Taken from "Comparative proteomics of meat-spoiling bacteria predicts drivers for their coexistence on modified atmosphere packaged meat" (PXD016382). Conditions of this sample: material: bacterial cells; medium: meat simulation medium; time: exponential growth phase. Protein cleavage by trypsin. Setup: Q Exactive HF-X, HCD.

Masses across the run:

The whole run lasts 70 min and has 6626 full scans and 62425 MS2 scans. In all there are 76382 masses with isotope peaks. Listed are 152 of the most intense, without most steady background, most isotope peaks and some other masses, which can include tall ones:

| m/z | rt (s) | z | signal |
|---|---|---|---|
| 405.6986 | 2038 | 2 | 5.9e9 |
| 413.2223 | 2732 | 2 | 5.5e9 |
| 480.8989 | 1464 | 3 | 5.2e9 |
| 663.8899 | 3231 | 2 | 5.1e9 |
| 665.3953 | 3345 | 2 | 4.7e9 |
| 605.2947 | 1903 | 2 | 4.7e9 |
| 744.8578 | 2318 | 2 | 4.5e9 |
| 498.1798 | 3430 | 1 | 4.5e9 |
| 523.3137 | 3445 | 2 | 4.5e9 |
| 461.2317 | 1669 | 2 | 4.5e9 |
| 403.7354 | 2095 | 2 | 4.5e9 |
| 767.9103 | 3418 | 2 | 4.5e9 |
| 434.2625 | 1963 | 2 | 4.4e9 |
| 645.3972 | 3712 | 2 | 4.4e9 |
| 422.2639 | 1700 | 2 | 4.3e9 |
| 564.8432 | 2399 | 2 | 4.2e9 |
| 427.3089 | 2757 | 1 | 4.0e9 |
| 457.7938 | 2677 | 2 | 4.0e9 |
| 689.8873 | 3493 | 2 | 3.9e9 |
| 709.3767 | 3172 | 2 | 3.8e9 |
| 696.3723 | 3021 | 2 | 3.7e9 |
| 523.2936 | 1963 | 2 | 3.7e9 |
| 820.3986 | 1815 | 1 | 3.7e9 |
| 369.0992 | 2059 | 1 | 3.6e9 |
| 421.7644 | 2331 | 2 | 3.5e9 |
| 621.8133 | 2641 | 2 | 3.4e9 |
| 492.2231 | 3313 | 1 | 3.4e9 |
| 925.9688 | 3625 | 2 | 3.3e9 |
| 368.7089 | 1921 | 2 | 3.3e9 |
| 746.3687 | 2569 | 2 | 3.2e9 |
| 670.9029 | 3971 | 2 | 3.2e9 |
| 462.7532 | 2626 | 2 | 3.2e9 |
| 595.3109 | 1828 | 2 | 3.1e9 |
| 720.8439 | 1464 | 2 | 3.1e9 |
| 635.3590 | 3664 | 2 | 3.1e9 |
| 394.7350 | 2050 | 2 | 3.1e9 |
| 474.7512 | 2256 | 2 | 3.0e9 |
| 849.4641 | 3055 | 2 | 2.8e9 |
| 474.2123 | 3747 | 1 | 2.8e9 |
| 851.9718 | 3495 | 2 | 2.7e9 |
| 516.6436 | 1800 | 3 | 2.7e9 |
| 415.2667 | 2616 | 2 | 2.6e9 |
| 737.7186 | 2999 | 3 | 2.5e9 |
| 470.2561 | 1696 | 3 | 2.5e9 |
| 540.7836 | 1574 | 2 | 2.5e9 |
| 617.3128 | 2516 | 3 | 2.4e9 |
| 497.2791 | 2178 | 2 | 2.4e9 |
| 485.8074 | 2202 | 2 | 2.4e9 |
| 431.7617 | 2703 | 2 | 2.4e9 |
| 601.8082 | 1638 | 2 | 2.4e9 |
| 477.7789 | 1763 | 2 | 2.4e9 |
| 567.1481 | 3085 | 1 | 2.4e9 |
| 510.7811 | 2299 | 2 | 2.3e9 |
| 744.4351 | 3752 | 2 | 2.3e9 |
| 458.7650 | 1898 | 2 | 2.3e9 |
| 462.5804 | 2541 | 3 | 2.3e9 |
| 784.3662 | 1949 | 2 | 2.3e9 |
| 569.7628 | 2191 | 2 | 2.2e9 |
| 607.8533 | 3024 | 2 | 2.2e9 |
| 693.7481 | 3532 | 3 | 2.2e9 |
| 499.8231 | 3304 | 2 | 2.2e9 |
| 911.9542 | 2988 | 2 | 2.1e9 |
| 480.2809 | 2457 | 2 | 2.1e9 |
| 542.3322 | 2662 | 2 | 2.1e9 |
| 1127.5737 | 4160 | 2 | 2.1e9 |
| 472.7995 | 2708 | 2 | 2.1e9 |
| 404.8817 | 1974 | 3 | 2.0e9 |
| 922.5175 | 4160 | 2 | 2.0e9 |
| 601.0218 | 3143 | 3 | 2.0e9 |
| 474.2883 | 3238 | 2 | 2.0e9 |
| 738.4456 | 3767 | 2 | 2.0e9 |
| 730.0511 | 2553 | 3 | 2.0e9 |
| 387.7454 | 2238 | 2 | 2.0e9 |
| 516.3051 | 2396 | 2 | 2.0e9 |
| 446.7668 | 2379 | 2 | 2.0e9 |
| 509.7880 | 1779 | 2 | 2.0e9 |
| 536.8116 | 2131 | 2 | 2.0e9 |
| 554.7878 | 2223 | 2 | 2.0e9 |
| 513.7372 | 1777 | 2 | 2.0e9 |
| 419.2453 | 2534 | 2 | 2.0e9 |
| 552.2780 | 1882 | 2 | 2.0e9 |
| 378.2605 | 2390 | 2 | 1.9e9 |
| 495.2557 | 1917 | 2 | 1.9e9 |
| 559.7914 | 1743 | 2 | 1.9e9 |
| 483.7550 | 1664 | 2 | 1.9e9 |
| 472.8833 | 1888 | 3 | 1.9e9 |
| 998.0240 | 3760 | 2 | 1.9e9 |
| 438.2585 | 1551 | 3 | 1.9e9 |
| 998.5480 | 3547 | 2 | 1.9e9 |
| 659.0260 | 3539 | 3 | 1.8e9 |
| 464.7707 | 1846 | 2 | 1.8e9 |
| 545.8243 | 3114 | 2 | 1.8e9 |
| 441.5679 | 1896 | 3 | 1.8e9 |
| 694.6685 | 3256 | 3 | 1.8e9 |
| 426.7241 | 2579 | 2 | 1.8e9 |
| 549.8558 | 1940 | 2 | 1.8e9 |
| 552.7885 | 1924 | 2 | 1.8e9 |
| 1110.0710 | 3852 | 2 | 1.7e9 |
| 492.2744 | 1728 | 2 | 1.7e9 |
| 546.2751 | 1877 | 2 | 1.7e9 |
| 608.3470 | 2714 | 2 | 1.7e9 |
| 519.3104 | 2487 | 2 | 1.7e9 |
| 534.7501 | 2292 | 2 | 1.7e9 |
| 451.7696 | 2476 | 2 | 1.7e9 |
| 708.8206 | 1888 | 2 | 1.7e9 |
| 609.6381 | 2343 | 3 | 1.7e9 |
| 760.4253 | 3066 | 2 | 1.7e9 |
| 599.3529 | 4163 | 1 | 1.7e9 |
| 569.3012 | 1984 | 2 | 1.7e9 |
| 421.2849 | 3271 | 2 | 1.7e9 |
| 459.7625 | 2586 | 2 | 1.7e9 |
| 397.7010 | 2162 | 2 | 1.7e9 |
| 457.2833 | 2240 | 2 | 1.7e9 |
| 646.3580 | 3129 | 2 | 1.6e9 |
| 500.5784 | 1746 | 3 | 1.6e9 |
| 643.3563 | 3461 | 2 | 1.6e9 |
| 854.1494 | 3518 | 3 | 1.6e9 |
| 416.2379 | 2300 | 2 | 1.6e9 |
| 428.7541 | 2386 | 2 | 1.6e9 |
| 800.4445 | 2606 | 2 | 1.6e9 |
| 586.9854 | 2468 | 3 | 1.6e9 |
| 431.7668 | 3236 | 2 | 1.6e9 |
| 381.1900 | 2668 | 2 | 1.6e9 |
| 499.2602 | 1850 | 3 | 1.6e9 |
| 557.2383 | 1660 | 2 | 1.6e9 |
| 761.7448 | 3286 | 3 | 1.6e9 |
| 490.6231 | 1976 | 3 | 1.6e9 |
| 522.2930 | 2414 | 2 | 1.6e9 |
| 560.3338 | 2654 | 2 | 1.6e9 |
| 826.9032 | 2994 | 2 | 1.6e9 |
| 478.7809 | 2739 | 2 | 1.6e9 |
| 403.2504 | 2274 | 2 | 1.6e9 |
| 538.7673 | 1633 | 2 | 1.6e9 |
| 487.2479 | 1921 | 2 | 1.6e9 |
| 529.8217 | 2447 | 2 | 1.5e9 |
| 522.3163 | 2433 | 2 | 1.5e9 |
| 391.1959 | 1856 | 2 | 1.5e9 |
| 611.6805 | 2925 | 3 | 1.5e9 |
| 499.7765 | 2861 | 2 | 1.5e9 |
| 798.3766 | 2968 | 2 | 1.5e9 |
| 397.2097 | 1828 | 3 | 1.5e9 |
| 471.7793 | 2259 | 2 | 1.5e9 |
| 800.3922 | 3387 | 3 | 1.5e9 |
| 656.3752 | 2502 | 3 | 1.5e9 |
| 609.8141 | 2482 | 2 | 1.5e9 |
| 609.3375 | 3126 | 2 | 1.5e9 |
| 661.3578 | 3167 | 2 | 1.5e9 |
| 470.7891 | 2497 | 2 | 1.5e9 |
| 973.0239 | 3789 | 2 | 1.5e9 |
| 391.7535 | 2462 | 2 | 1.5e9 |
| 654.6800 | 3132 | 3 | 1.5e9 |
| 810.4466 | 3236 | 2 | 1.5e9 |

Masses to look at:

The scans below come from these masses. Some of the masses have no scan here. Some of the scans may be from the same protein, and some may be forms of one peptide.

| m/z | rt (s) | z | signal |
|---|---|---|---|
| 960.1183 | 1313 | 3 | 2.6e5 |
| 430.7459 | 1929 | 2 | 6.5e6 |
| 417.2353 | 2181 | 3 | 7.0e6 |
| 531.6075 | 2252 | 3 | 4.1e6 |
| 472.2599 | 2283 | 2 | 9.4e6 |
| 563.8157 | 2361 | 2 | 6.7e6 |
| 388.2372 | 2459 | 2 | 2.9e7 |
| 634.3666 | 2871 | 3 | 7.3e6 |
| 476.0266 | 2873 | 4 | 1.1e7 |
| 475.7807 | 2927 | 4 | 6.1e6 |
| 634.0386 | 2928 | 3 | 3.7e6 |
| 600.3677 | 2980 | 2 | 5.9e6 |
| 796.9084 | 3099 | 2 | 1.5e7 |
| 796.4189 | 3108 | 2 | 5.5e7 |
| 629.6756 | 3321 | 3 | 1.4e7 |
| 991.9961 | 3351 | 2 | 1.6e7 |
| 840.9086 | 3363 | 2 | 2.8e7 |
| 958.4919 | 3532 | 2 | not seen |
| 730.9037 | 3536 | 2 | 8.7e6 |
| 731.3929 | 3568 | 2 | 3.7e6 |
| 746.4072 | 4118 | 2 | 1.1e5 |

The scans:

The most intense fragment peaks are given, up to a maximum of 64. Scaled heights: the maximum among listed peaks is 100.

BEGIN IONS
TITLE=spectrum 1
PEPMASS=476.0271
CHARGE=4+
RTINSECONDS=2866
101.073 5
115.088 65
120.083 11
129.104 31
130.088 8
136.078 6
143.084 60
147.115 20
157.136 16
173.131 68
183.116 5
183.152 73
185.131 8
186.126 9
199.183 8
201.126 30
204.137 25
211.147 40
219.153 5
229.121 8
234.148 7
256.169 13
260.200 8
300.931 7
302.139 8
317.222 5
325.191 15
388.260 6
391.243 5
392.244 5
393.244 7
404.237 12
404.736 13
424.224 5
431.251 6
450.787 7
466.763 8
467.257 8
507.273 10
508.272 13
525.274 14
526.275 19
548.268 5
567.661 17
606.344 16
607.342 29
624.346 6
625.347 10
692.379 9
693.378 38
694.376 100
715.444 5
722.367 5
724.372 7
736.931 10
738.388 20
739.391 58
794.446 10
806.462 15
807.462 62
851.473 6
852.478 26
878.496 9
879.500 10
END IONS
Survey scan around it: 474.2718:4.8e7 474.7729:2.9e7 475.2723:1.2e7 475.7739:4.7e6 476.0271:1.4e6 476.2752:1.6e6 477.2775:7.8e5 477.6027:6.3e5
Candidate: TVLDSLKEN[Deamidated]GKDVIAIGK
P(correct): 0.90
Not ruled out: -
Source protein: Phosphopentomutase (deoB, A0AAW9JTJ2)
Fragment matches: 129.104 (y1-H2O), 130.088 (y1-NH3), 147.115 (y1), 173.131 (a2), 183.116 (b2-H2O), 186.126 (y2-H2O), 201.126 (b2), 204.137 (y2), 317.222 (y3), 388.260 (y4), 450.787 (y9^2+), 567.661 (y16^3+), 715.444 (y7), 736.931 (y14^2+), 794.446 (y15^2+)

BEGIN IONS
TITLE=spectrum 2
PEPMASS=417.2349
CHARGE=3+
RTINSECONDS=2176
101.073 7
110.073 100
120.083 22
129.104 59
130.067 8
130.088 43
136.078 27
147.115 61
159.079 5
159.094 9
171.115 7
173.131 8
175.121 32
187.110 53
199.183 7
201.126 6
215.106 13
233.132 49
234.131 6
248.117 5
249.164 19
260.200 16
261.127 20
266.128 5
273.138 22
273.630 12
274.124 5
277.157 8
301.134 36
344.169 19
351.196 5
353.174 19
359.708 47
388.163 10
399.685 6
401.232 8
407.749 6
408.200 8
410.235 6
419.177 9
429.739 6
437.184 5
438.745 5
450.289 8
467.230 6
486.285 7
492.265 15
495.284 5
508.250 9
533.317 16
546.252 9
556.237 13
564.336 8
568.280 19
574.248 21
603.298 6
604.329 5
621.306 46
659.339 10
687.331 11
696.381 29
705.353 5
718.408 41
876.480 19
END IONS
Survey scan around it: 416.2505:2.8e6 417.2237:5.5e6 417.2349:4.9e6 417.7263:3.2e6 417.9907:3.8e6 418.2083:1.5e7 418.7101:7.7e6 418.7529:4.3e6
Candidate: PYLGTPGNFKR
P(correct): 0.99
Not ruled out: -
Source protein: Phosphopentomutase (deoB, A0AAW9JTJ2)
Fragment matches: 120.083 (imm F), 136.078 (imm Y), 175.121 (y1), 233.132 (a2), 261.127 (b2), 351.196 (y6-NH3^2+), 359.708 (y6^2+), 401.232 (y7-H2O^2+), 410.235 (y7^2+), 429.739 (y8-H2O^2+), 438.745 (y8^2+), 450.289 (y3), 486.285 (y9-H2O^2+), 495.284 (y9^2+), 564.336 (y4), 604.329 (y5-NH3), 718.408 (y6), 876.480 (y8)

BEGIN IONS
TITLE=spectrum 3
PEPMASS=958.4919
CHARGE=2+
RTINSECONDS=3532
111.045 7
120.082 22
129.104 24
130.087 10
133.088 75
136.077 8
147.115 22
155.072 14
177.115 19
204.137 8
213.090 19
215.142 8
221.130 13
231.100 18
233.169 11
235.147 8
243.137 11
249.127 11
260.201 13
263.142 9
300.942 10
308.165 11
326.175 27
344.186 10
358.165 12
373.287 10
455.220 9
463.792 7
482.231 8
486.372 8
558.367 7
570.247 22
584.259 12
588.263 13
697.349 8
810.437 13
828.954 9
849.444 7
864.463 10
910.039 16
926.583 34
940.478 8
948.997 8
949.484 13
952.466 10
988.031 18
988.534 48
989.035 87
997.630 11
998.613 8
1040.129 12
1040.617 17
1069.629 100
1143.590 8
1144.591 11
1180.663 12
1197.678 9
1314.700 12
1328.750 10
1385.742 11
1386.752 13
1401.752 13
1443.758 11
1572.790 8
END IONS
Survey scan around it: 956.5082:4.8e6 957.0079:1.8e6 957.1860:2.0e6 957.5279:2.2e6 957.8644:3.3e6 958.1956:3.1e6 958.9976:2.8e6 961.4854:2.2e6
Candidate: ETIEDMQPEEIDILIK
P(correct): 0.99
Not ruled out: -
Source protein: MarR family transcriptional regulator (RAK27_06155, A0AAW9JNN8)
Fragment matches: 129.104 (y1-H2O), 130.087 (y1-NH3), 147.115 (y1), 213.090 (b2-H2O), 231.100 (b2), 260.201 (y2), 326.175 (b3-H2O), 344.186 (b3), 358.165 (internal IED), 373.287 (y3), 455.220 (b4-H2O), 486.372 (y4), 570.247 (b5-H2O), 584.259 (internal PEEID), 588.263 (b5), 697.349 (internal PEEIDI), 949.484 (parent-H2O^2+), 1069.629 (y9), 1180.663 (y10-NH3), 1197.678 (y10), 1443.758 (y12), 1572.790 (y13)

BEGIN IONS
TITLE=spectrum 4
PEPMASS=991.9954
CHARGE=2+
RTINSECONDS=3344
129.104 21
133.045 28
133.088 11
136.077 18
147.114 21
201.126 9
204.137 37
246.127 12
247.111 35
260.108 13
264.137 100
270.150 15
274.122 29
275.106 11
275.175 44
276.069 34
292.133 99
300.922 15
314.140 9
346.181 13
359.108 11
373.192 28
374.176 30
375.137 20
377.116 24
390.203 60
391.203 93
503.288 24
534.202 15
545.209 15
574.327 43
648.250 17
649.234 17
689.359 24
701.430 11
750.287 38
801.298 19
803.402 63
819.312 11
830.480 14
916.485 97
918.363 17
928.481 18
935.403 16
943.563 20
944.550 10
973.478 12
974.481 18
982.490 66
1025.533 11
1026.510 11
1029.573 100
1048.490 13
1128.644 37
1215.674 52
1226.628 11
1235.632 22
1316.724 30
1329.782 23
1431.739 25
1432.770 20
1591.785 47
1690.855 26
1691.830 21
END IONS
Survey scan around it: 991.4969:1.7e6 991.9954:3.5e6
Candidate: none found

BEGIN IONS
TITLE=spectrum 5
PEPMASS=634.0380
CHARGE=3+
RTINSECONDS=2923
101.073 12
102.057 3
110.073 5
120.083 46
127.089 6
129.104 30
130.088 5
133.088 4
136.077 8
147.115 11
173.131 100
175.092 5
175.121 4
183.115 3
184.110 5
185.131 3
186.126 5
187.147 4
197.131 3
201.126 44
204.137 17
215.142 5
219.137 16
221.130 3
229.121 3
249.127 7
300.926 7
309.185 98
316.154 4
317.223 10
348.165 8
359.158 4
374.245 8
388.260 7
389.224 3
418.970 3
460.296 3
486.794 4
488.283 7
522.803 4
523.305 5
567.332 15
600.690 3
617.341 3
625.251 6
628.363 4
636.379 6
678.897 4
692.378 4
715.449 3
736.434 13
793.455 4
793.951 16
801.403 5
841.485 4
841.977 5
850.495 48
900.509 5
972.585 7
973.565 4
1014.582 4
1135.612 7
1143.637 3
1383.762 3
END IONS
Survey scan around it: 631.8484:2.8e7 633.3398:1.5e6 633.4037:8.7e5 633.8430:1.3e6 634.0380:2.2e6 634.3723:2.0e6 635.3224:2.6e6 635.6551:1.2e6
Against scan 1, this peptide measures about 0.99 Da lighter. The peaks in common include that scan's b2, y1, y2, y3, y4 and y7. Moved by the same mass, divided by the ion's charge: scan 1's y14^2+ to 736.434, y15^2+ to 793.951, y16^3+ to 567.332.
Candidate: TVLDSLKENGKDVIAIGK
P(correct): 0.99
Not ruled out: -
Source protein: Phosphopentomutase (deoB, A0AAW9JTJ2)
Fragment matches: 102.057 (imm E), 129.104 (y1-H2O), 130.088 (y1-NH3), 147.115 (y1), 173.131 (a2), 183.115 (b2-H2O), 185.131 (internal IA), 186.126 (y2-H2O), 201.126 (b2), 204.137 (y2), 229.121 (internal LD), 316.154 (internal LDS), 317.223 (y3), 388.260 (y4), 567.332 (y16^3+), 628.363 (parent-NH3^3+), 636.379 (y12^2+), 715.449 (y7), 736.434 (y14^2+), 793.951 (y15^2+), 841.485 (y16-H2O^2+), 841.977 (y16-NH3^2+), 850.495 (y16^2+), 1143.637 (y11)

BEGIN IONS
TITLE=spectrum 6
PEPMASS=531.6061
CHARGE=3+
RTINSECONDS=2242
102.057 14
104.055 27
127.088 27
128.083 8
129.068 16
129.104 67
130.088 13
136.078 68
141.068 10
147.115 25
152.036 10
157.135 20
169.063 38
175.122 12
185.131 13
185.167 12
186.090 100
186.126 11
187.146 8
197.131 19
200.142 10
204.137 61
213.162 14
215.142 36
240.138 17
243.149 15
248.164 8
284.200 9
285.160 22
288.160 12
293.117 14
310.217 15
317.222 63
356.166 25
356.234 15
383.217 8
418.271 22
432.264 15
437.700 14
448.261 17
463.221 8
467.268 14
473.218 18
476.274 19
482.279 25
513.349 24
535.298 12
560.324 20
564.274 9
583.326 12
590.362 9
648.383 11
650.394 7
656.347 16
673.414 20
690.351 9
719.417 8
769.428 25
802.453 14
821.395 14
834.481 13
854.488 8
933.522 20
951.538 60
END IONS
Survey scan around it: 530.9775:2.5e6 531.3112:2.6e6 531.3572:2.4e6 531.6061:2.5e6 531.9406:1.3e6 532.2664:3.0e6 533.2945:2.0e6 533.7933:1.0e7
Candidate: TSNRHDYALSPFGK
P(correct): 0.99
Not ruled out: -
Source protein: Phosphopentomutase (deoB, A0AAW9JTJ2)
Fragment matches: 129.104 (y1-H2O), 130.088 (y1-NH3), 136.078 (imm Y), 147.115 (y1), 186.126 (y2-H2O), 204.137 (y2), 356.166 (b6^2+), 437.700 (b7^2+), 448.261 (y4), 463.221 (internal DYAL), 473.218 (b8^2+), 535.298 (y5), 564.274 (b10-H2O^2+), 648.383 (y6), 719.417 (y7)

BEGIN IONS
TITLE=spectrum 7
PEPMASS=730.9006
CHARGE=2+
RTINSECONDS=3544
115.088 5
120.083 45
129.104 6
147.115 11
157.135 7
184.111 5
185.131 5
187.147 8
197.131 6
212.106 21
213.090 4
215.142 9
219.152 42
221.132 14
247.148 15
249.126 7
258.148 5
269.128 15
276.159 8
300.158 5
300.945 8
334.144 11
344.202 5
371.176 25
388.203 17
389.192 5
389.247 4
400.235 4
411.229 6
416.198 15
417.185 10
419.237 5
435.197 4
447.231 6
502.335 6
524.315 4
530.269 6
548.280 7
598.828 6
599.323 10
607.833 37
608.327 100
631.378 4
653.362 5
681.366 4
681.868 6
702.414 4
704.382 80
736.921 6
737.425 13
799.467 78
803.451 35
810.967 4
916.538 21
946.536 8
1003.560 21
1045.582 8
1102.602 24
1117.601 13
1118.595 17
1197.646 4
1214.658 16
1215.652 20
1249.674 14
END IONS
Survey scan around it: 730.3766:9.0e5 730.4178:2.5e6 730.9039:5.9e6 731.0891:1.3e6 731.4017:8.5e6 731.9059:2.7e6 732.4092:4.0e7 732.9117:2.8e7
Candidate: VFPNGFPAELLEK
P(correct): 0.99
Not ruled out: -
Source protein: Phosphopentomutase (deoB, A0AAW9JTJ2)
Fragment matches: 120.083 (imm F), 129.104 (y1-H2O), 147.115 (y1), 219.152 (a2), 247.148 (b2), 258.148 (y2-H2O), 269.128 (internal PNG), 276.159 (y2), 344.202 (b3), 389.247 (y3), 400.235 (y7^2+), 411.229 (internal PAEL), 416.198 (internal FPNG), 502.335 (y4), 524.315 (internal PAELL), 598.828 (y11-H2O^2+), 599.323 (y11-NH3^2+), 607.833 (y11^2+), 631.378 (y5), 653.362 (internal PAELLE), 681.366 (y12^2+), 681.868 (y12^2+ isotope), 702.414 (y6), 799.467 (y7), 946.536 (y8), 1003.560 (y9), 1117.601 (y10), 1118.595 (y10 isotope), 1214.658 (y11), 1215.652 (y11 isotope)

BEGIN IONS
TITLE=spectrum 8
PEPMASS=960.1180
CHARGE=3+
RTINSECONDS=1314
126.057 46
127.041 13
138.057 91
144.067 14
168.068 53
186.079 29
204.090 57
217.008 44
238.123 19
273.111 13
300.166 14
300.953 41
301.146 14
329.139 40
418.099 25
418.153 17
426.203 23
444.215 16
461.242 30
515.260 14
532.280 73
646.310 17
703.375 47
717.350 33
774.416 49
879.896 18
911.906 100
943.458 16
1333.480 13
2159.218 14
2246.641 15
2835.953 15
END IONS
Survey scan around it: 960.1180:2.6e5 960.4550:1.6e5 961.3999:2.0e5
Candidate: unidentified

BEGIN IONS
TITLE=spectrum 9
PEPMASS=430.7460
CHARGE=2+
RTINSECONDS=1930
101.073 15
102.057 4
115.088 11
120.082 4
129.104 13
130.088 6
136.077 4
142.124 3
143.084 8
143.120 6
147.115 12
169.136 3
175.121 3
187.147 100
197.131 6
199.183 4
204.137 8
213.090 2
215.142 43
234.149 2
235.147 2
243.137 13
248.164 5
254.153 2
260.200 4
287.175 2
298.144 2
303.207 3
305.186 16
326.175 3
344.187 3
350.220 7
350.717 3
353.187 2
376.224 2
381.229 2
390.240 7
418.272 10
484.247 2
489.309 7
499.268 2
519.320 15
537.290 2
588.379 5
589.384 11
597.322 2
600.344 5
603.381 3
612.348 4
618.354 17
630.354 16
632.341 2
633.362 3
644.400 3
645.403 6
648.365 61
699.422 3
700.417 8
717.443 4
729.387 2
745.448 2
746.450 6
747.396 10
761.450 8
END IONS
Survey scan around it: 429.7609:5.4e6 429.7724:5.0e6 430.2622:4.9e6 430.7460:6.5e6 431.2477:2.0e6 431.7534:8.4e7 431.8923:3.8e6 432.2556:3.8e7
Candidate: LEEVSVGK
P(correct): 0.99
Not ruled out: -
Source protein: Phosphopentomutase (deoB, A0AAW9JTJ2)
Fragment matches: 102.057 (imm E), 129.104 (y1-H2O), 130.088 (y1-NH3), 147.115 (y1), 204.137 (y2), 215.142 (a2), 243.137 (b2), 303.207 (y3), 344.187 (a3), 390.240 (y4), 489.309 (y5), 600.344 (y6-H2O), 618.354 (y6), 729.387 (y7-H2O), 747.396 (y7)

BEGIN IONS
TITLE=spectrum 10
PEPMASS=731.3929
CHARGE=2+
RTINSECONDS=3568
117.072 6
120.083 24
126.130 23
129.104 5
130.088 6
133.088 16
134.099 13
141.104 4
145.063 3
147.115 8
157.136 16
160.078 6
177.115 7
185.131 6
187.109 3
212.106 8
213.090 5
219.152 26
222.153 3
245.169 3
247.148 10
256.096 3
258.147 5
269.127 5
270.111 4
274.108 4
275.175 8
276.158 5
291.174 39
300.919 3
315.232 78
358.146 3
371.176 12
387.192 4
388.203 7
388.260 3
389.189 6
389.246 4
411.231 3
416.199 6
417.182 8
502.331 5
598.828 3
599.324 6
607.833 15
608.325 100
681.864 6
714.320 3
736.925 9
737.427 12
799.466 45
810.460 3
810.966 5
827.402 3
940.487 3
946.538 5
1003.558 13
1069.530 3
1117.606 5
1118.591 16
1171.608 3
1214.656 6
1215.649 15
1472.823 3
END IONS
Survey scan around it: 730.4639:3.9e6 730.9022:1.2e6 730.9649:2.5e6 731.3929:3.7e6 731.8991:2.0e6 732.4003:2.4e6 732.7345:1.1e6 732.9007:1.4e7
Against scan 7, the neutral mass is about 0.98 Da heavier. The peaks in common include that scan's b2, y1, y2, y3, y4, y7, y8 and y9. Shifted by that mass, divided by the ion's charge: scan 7's y10 to 1118.591, y11 to 1215.649, y11^2+ to 608.325, y12^2+ to 681.864.
Candidate: VFPN[Deamidated]GFPAELLEK
P(correct): 0.98
Not ruled out: -
Source protein: Phosphopentomutase (deoB, A0AAW9JTJ2)
Fragment matches: 120.083 (imm F), 129.104 (y1-H2O), 130.088 (y1-NH3), 147.115 (y1), 213.090 (internal PN[Deamidated]), 219.152 (a2), 247.148 (b2), 258.147 (y2-H2O), 270.111 (internal PN[Deamidated]G), 276.158 (y2), 389.246 (y3), 411.231 (internal PAEL), 417.182 (internal FPN[Deamidated]G), 502.331 (y4), 599.324 (y11-H2O^2+), 608.325 (y11^2+), 681.864 (y12^2+), 799.466 (y7), 946.538 (y8), 1003.558 (y9), 1118.591 (y10), 1215.649 (y11)

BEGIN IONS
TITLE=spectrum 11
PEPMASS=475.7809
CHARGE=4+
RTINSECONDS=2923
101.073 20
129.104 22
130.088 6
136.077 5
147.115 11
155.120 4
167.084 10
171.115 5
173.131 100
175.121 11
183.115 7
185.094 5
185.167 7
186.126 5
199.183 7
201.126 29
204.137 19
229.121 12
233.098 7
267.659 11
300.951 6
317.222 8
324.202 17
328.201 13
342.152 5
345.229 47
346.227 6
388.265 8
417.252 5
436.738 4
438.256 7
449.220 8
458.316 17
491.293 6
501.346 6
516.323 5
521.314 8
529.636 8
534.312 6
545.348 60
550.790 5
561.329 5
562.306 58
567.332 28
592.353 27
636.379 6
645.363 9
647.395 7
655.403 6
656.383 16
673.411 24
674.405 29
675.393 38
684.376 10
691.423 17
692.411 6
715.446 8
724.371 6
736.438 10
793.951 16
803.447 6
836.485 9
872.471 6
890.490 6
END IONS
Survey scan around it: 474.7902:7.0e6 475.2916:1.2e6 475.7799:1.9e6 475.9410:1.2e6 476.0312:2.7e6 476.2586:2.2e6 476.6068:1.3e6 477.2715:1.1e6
The same neutral mass as scan 5, at another charge and at about the same time. The peaks in common include scan 5's y1, y2, y3, y7, y12^2+, y14^2+, y15^2+ and y16^3+.
Candidate: TVLDSLKENGKDVIAIGK
P(correct): 0.99
Not ruled out: -
Source protein: Phosphopentomutase (deoB, A0AAW9JTJ2)
Fragment matches: 129.104 (y1-H2O), 130.088 (y1-NH3), 147.115 (y1), 173.131 (a2), 183.115 (b2-H2O), 186.126 (y2-H2O), 201.126 (b2), 204.137 (y2), 317.222 (y3), 491.293 (y14^3+), 501.346 (y5), 529.636 (y15^3+), 567.332 (y16^3+), 636.379 (y12^2+), 715.446 (y7), 736.438 (y14^2+), 793.951 (y15^2+)

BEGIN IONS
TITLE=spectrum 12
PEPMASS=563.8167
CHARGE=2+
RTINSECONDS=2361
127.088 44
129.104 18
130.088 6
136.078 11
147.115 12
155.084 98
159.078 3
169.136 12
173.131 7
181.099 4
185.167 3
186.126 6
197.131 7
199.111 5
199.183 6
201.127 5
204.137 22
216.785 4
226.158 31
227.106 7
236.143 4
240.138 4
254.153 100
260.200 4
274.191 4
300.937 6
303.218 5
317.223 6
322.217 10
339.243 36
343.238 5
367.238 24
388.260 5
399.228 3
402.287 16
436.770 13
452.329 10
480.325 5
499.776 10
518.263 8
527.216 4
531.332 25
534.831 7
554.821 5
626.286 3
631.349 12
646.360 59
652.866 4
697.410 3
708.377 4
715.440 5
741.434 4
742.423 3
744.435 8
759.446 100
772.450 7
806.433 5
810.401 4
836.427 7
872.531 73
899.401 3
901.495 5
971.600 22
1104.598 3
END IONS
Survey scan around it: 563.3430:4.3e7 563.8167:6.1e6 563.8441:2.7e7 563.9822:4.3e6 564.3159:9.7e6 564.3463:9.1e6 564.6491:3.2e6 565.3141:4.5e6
Candidate: EN[Ammonia-loss]GKDVIAIGK
P(correct): 0.40
Not ruled out: another sequence or form - 0.60
Source protein: Phosphopentomutase (deoB, A0AAW9JTJ2), if the peptide is right
Fragment matches: 129.104 (y1-H2O), 130.088 (y1-NH3), 147.115 (y1), 186.126 (y2-H2O), 204.137 (y2), 317.223 (y3), 388.260 (y4), 527.216 (b5), 626.286 (b6), 715.440 (y7), 810.401 (b8)

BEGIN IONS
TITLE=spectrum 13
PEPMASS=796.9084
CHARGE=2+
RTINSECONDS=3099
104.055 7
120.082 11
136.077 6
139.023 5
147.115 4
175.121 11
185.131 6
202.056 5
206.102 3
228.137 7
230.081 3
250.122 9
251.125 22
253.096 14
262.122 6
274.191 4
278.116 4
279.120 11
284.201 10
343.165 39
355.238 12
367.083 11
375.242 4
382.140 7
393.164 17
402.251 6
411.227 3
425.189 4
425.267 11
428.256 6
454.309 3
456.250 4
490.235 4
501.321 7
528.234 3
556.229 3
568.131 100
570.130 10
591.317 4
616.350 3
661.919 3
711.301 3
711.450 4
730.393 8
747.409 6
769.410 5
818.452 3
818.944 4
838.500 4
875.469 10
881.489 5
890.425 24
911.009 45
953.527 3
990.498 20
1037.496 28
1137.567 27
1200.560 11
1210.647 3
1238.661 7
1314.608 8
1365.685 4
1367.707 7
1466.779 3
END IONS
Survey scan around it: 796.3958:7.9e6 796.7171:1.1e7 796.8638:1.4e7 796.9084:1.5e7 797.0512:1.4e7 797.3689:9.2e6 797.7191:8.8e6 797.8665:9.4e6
Candidate: INDIFN[Deamidated]GAGVTDSIR
P(correct): 0.99
Not ruled out: -
Source protein: Phosphopentomutase (deoB, A0AAW9JTJ2)
Fragment matches: 120.082 (imm F), 175.121 (y1), 228.137 (b2), 343.165 (b3), 375.242 (y3), 428.256 (a4), 456.250 (b4), 490.235 (internal NDIF), 591.317 (y5), 747.409 (y7), 818.452 (y8), 875.469 (y9), 990.498 (y10), 1137.567 (y11), 1200.560 (b12-H2O), 1365.685 (y13)

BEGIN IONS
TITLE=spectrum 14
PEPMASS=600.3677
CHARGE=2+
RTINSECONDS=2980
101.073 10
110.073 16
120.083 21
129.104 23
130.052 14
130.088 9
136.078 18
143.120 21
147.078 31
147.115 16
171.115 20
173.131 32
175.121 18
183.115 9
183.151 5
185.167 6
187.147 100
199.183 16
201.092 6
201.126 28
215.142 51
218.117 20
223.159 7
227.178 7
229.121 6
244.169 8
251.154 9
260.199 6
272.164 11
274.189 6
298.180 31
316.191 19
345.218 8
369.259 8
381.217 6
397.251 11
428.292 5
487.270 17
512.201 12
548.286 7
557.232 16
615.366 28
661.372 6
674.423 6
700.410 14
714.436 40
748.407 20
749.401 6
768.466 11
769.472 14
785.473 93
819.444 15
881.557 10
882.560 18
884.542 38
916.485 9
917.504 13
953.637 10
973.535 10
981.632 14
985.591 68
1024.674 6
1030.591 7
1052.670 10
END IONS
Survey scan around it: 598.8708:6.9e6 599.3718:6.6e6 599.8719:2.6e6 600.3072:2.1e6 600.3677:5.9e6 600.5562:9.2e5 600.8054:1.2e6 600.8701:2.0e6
Candidate: TLTVAVNNLVR
P(correct): 0.99
Not ruled out: -
Source protein: MarR family transcriptional regulator (RAK27_06155, A0AAW9JNN8)
Fragment matches: 143.120 (internal VA-CO), 171.115 (internal VA), 173.131 (internal TV-CO), 175.121 (y1), 183.115 (internal TV-H2O), 187.147 (a2), 201.126 (internal TV), 215.142 (b2), 272.164 (internal TVA), 274.189 (y2), 298.180 (b3-H2O), 316.191 (b3), 397.251 (b4-H2O), 615.366 (y5), 714.436 (y6), 785.473 (y7), 884.542 (y8), 985.591 (y9)

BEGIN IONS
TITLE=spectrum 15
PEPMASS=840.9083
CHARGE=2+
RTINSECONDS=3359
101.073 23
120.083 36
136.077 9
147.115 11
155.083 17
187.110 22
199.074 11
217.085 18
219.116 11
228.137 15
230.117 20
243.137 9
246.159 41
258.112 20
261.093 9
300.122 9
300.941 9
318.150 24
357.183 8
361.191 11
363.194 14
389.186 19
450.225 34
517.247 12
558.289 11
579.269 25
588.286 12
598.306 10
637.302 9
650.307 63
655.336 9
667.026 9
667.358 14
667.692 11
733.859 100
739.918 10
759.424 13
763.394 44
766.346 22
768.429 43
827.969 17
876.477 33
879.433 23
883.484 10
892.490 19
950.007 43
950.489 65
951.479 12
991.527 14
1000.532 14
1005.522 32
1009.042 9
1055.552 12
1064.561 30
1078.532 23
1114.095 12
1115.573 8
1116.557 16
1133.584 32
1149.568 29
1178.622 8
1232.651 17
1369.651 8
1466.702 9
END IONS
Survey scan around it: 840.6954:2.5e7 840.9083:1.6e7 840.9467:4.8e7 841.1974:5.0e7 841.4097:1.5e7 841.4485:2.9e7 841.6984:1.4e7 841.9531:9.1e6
Candidate: DVPGYAQAIEEFDAR
P(correct): 0.99
Not ruled out: -
Source protein: Phosphopentomutase (deoB, A0AAW9JTJ2)
Fragment matches: 101.073 (imm Q), 120.083 (imm F), 136.077 (imm Y), 187.110 (a2), 246.159 (y2), 318.150 (internal PGY), 361.191 (y3), 389.186 (internal PGYA), 517.247 (internal PGYAQ), 588.286 (internal PGYAQA), 637.302 (y5), 733.859 (y13^2+), 766.346 (y6), 879.433 (y7), 1078.532 (y9), 1149.568 (y10), 1369.651 (y12), 1466.702 (y13)
Likely co-fragmented peptide: FAIEHGIRPVVGTTGFTDTQVQELIAESSEK [z=4] - 147.115 (y1), 219.116 (b2), 363.194 (y3), 450.225 (y4), 579.269 (y5), 598.306 (b5), 650.307 (y6), 763.394 (y7), 876.477 (y8), 1005.522 (y9), 1133.584 (y10), 1232.651 (y11)

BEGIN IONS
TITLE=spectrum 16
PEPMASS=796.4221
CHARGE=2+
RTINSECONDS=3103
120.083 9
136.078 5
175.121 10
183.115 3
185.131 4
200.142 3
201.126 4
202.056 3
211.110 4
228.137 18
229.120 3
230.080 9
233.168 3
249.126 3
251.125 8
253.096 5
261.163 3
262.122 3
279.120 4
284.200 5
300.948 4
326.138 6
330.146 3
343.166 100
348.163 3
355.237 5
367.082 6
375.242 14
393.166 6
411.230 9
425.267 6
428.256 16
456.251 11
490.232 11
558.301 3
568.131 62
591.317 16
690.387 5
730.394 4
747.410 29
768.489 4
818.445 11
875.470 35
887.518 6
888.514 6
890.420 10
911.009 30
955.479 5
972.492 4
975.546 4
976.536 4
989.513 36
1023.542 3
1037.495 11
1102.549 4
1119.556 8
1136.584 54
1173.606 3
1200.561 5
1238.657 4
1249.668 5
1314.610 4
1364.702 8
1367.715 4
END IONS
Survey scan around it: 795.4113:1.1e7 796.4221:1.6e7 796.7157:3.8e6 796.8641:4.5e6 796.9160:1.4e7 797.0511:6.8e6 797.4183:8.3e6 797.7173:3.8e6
Relative to scan 13, this peptide measures about 0.97 Da lighter. The peaks in common include that scan's b3, b4, y1, y3, y5, y7, y8 and y9. Shifted by that mass: scan 13's y10 to 989.513, y11 to 1136.584, y13 to 1364.702.
Candidate: INDIFNGAGVTDSIR
P(correct): 0.99
Not ruled out: -
Source protein: Phosphopentomutase (deoB, A0AAW9JTJ2)
Fragment matches: 120.083 (imm F), 175.121 (y1), 183.115 (internal VT-H2O), 200.142 (a2), 201.126 (internal VT), 211.110 (b2-NH3), 228.137 (b2), 229.120 (internal DI), 230.080 (internal ND), 233.168 (internal IF-CO), 261.163 (internal IF), 262.122 (internal FN), 326.138 (b3-NH3), 343.166 (b3), 375.242 (y3), 428.256 (a4), 456.251 (b4), 591.317 (y5), 690.387 (y6), 747.410 (y7), 818.445 (y8), 875.470 (y9), 972.492 (y10-NH3), 989.513 (y10), 1119.556 (y11-NH3), 1136.584 (y11), 1200.561 (b12-NH3), 1249.668 (y12), 1364.702 (y13)
Likely co-fragmented peptide: MFNYFC[Carbamidomethyl]NDVQVR [z=2] - 279.120 (b2), 393.166 (b3), 730.394 (y6), 890.420 (y7), 1037.495 (y8), 1314.610 (y10)

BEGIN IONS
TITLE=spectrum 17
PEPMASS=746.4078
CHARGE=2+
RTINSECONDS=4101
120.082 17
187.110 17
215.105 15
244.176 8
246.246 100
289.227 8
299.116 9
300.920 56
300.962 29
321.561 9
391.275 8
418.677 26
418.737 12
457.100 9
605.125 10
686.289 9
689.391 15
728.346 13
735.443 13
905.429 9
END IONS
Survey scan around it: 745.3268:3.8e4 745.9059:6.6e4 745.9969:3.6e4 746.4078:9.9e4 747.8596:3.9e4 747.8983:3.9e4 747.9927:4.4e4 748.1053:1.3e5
Candidate: unassigned

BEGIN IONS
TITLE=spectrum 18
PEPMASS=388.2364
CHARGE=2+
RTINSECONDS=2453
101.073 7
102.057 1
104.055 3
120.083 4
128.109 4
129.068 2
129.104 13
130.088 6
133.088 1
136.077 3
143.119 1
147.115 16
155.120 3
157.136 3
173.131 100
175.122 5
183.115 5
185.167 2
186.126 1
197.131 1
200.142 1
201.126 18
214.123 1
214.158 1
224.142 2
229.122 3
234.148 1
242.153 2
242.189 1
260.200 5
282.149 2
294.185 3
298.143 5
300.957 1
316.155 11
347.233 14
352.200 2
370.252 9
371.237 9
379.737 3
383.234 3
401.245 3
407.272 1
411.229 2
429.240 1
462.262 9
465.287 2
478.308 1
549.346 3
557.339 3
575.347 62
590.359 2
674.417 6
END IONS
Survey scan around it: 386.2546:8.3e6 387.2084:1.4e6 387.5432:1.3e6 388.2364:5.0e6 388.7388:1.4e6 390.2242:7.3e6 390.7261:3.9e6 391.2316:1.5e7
Candidate: TVLDSLK
P(correct): 0.99
Not ruled out: -
Source protein: Phosphopentomutase (deoB, A0AAW9JTJ2)
Fragment matches: 129.104 (y1-H2O), 130.088 (y1-NH3), 147.115 (y1), 173.131 (a2), 183.115 (b2-H2O), 201.126 (b2), 229.122 (internal LD), 242.189 (y2-H2O), 260.200 (y2), 298.143 (internal LDS-H2O), 316.155 (internal LDS), 347.233 (y3), 401.245 (a4), 411.229 (b4-H2O), 429.240 (b4), 462.262 (y4), 557.339 (y5-H2O), 575.347 (y5), 674.417 (y6)

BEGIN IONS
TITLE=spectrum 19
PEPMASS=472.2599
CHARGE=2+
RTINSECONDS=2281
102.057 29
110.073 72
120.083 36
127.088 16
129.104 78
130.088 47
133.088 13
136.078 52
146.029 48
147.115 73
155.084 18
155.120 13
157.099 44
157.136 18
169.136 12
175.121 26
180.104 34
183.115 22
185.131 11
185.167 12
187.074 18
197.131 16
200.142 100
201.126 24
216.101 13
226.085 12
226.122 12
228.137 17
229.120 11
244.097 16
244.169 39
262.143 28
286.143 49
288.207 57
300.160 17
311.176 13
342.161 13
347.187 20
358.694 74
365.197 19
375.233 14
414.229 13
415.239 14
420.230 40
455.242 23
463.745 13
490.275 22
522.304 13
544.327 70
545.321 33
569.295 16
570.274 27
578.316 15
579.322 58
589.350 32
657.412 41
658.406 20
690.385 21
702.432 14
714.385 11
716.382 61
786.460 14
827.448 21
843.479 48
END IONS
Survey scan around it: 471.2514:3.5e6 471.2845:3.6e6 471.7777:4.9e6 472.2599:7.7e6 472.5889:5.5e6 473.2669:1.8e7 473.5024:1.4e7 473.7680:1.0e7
Candidate: NLHGFLDK
P(correct): 0.99
Not ruled out: -
Source protein: MarR family transcriptional regulator (RAK27_06155, A0AAW9JNN8)
Fragment matches: 110.073 (imm H), 120.083 (imm F), 129.104 (y1-H2O), 130.088 (y1-NH3), 147.115 (y1), 200.142 (a2), 228.137 (b2), 262.143 (y2), 342.161 (internal HGF), 347.187 (b3-H2O), 358.694 (y6^2+), 365.197 (b3), 415.239 (y7^2+), 463.745 (parent-NH3^2+), 522.304 (y4), 569.295 (b5), 579.322 (y5), 716.382 (y6)
Likely co-fragmented peptide: VGELAANIR [z=2] - 157.099 (b2), 175.121 (y1), 286.143 (b3), 288.207 (y2), 544.327 (y5), 657.412 (y6), 786.460 (y7), 843.479 (y8)

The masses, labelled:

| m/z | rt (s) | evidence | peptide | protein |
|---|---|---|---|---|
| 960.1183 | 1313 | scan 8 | unknown | - |
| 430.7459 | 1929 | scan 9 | LEEVSVGK | deoB |
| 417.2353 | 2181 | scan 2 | PYLGTPGNFKR | deoB |
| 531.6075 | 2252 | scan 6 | TSNRHDYALSPFGK | deoB |
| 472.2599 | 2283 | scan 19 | NLHGFLDK | MarR family transcriptional regulator (A0AAW9JNN8) |
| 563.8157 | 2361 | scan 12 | EN[Ammonia-loss]GKDVIAIGK (only a guess) | deoB, if the peptide is right |
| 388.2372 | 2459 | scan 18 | TVLDSLK | deoB |
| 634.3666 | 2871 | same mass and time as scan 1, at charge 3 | TVLDSLKEN[Deamidated]GKDVIAIGK | deoB |
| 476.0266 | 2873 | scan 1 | TVLDSLKEN[Deamidated]GKDVIAIGK | deoB |
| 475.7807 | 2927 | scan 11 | TVLDSLKENGKDVIAIGK | deoB |
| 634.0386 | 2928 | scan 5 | TVLDSLKENGKDVIAIGK | deoB |
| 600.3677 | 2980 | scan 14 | TLTVAVNNLVR | MarR family transcriptional regulator (A0AAW9JNN8) |
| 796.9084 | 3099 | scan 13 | INDIFN[Deamidated]GAGVTDSIR | deoB |
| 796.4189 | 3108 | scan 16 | INDIFNGAGVTDSIR | deoB |
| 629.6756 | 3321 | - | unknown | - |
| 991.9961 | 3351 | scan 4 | unknown | - |
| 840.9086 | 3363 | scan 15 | DVPGYAQAIEEFDAR | deoB |
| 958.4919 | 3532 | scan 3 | ETIEDMQPEEIDILIK | MarR family transcriptional regulator (A0AAW9JNN8) |
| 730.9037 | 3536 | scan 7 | VFPNGFPAELLEK | deoB |
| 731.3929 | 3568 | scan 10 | VFPN[Deamidated]GFPAELLEK | deoB |
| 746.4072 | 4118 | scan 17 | unknown | - |

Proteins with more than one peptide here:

- Scans 1, 2, 5, 6, 7, 9, 10, 11, 13, 15, 16 and 18: 8 peptides of Phosphopentomutase (deoB, A0AAW9JTJ2). These scans cover residues 72-79, 99-111, 194-251 and 290-304 of its 387 residues. Scan 12 may belong here too.
- Scans 3, 14 and 19: 3 peptides of MarR family transcriptional regulator (RAK27_06155, A0AAW9JNN8). These scans cover residues 67-77, 118-133 and 137-144 of its 153 residues.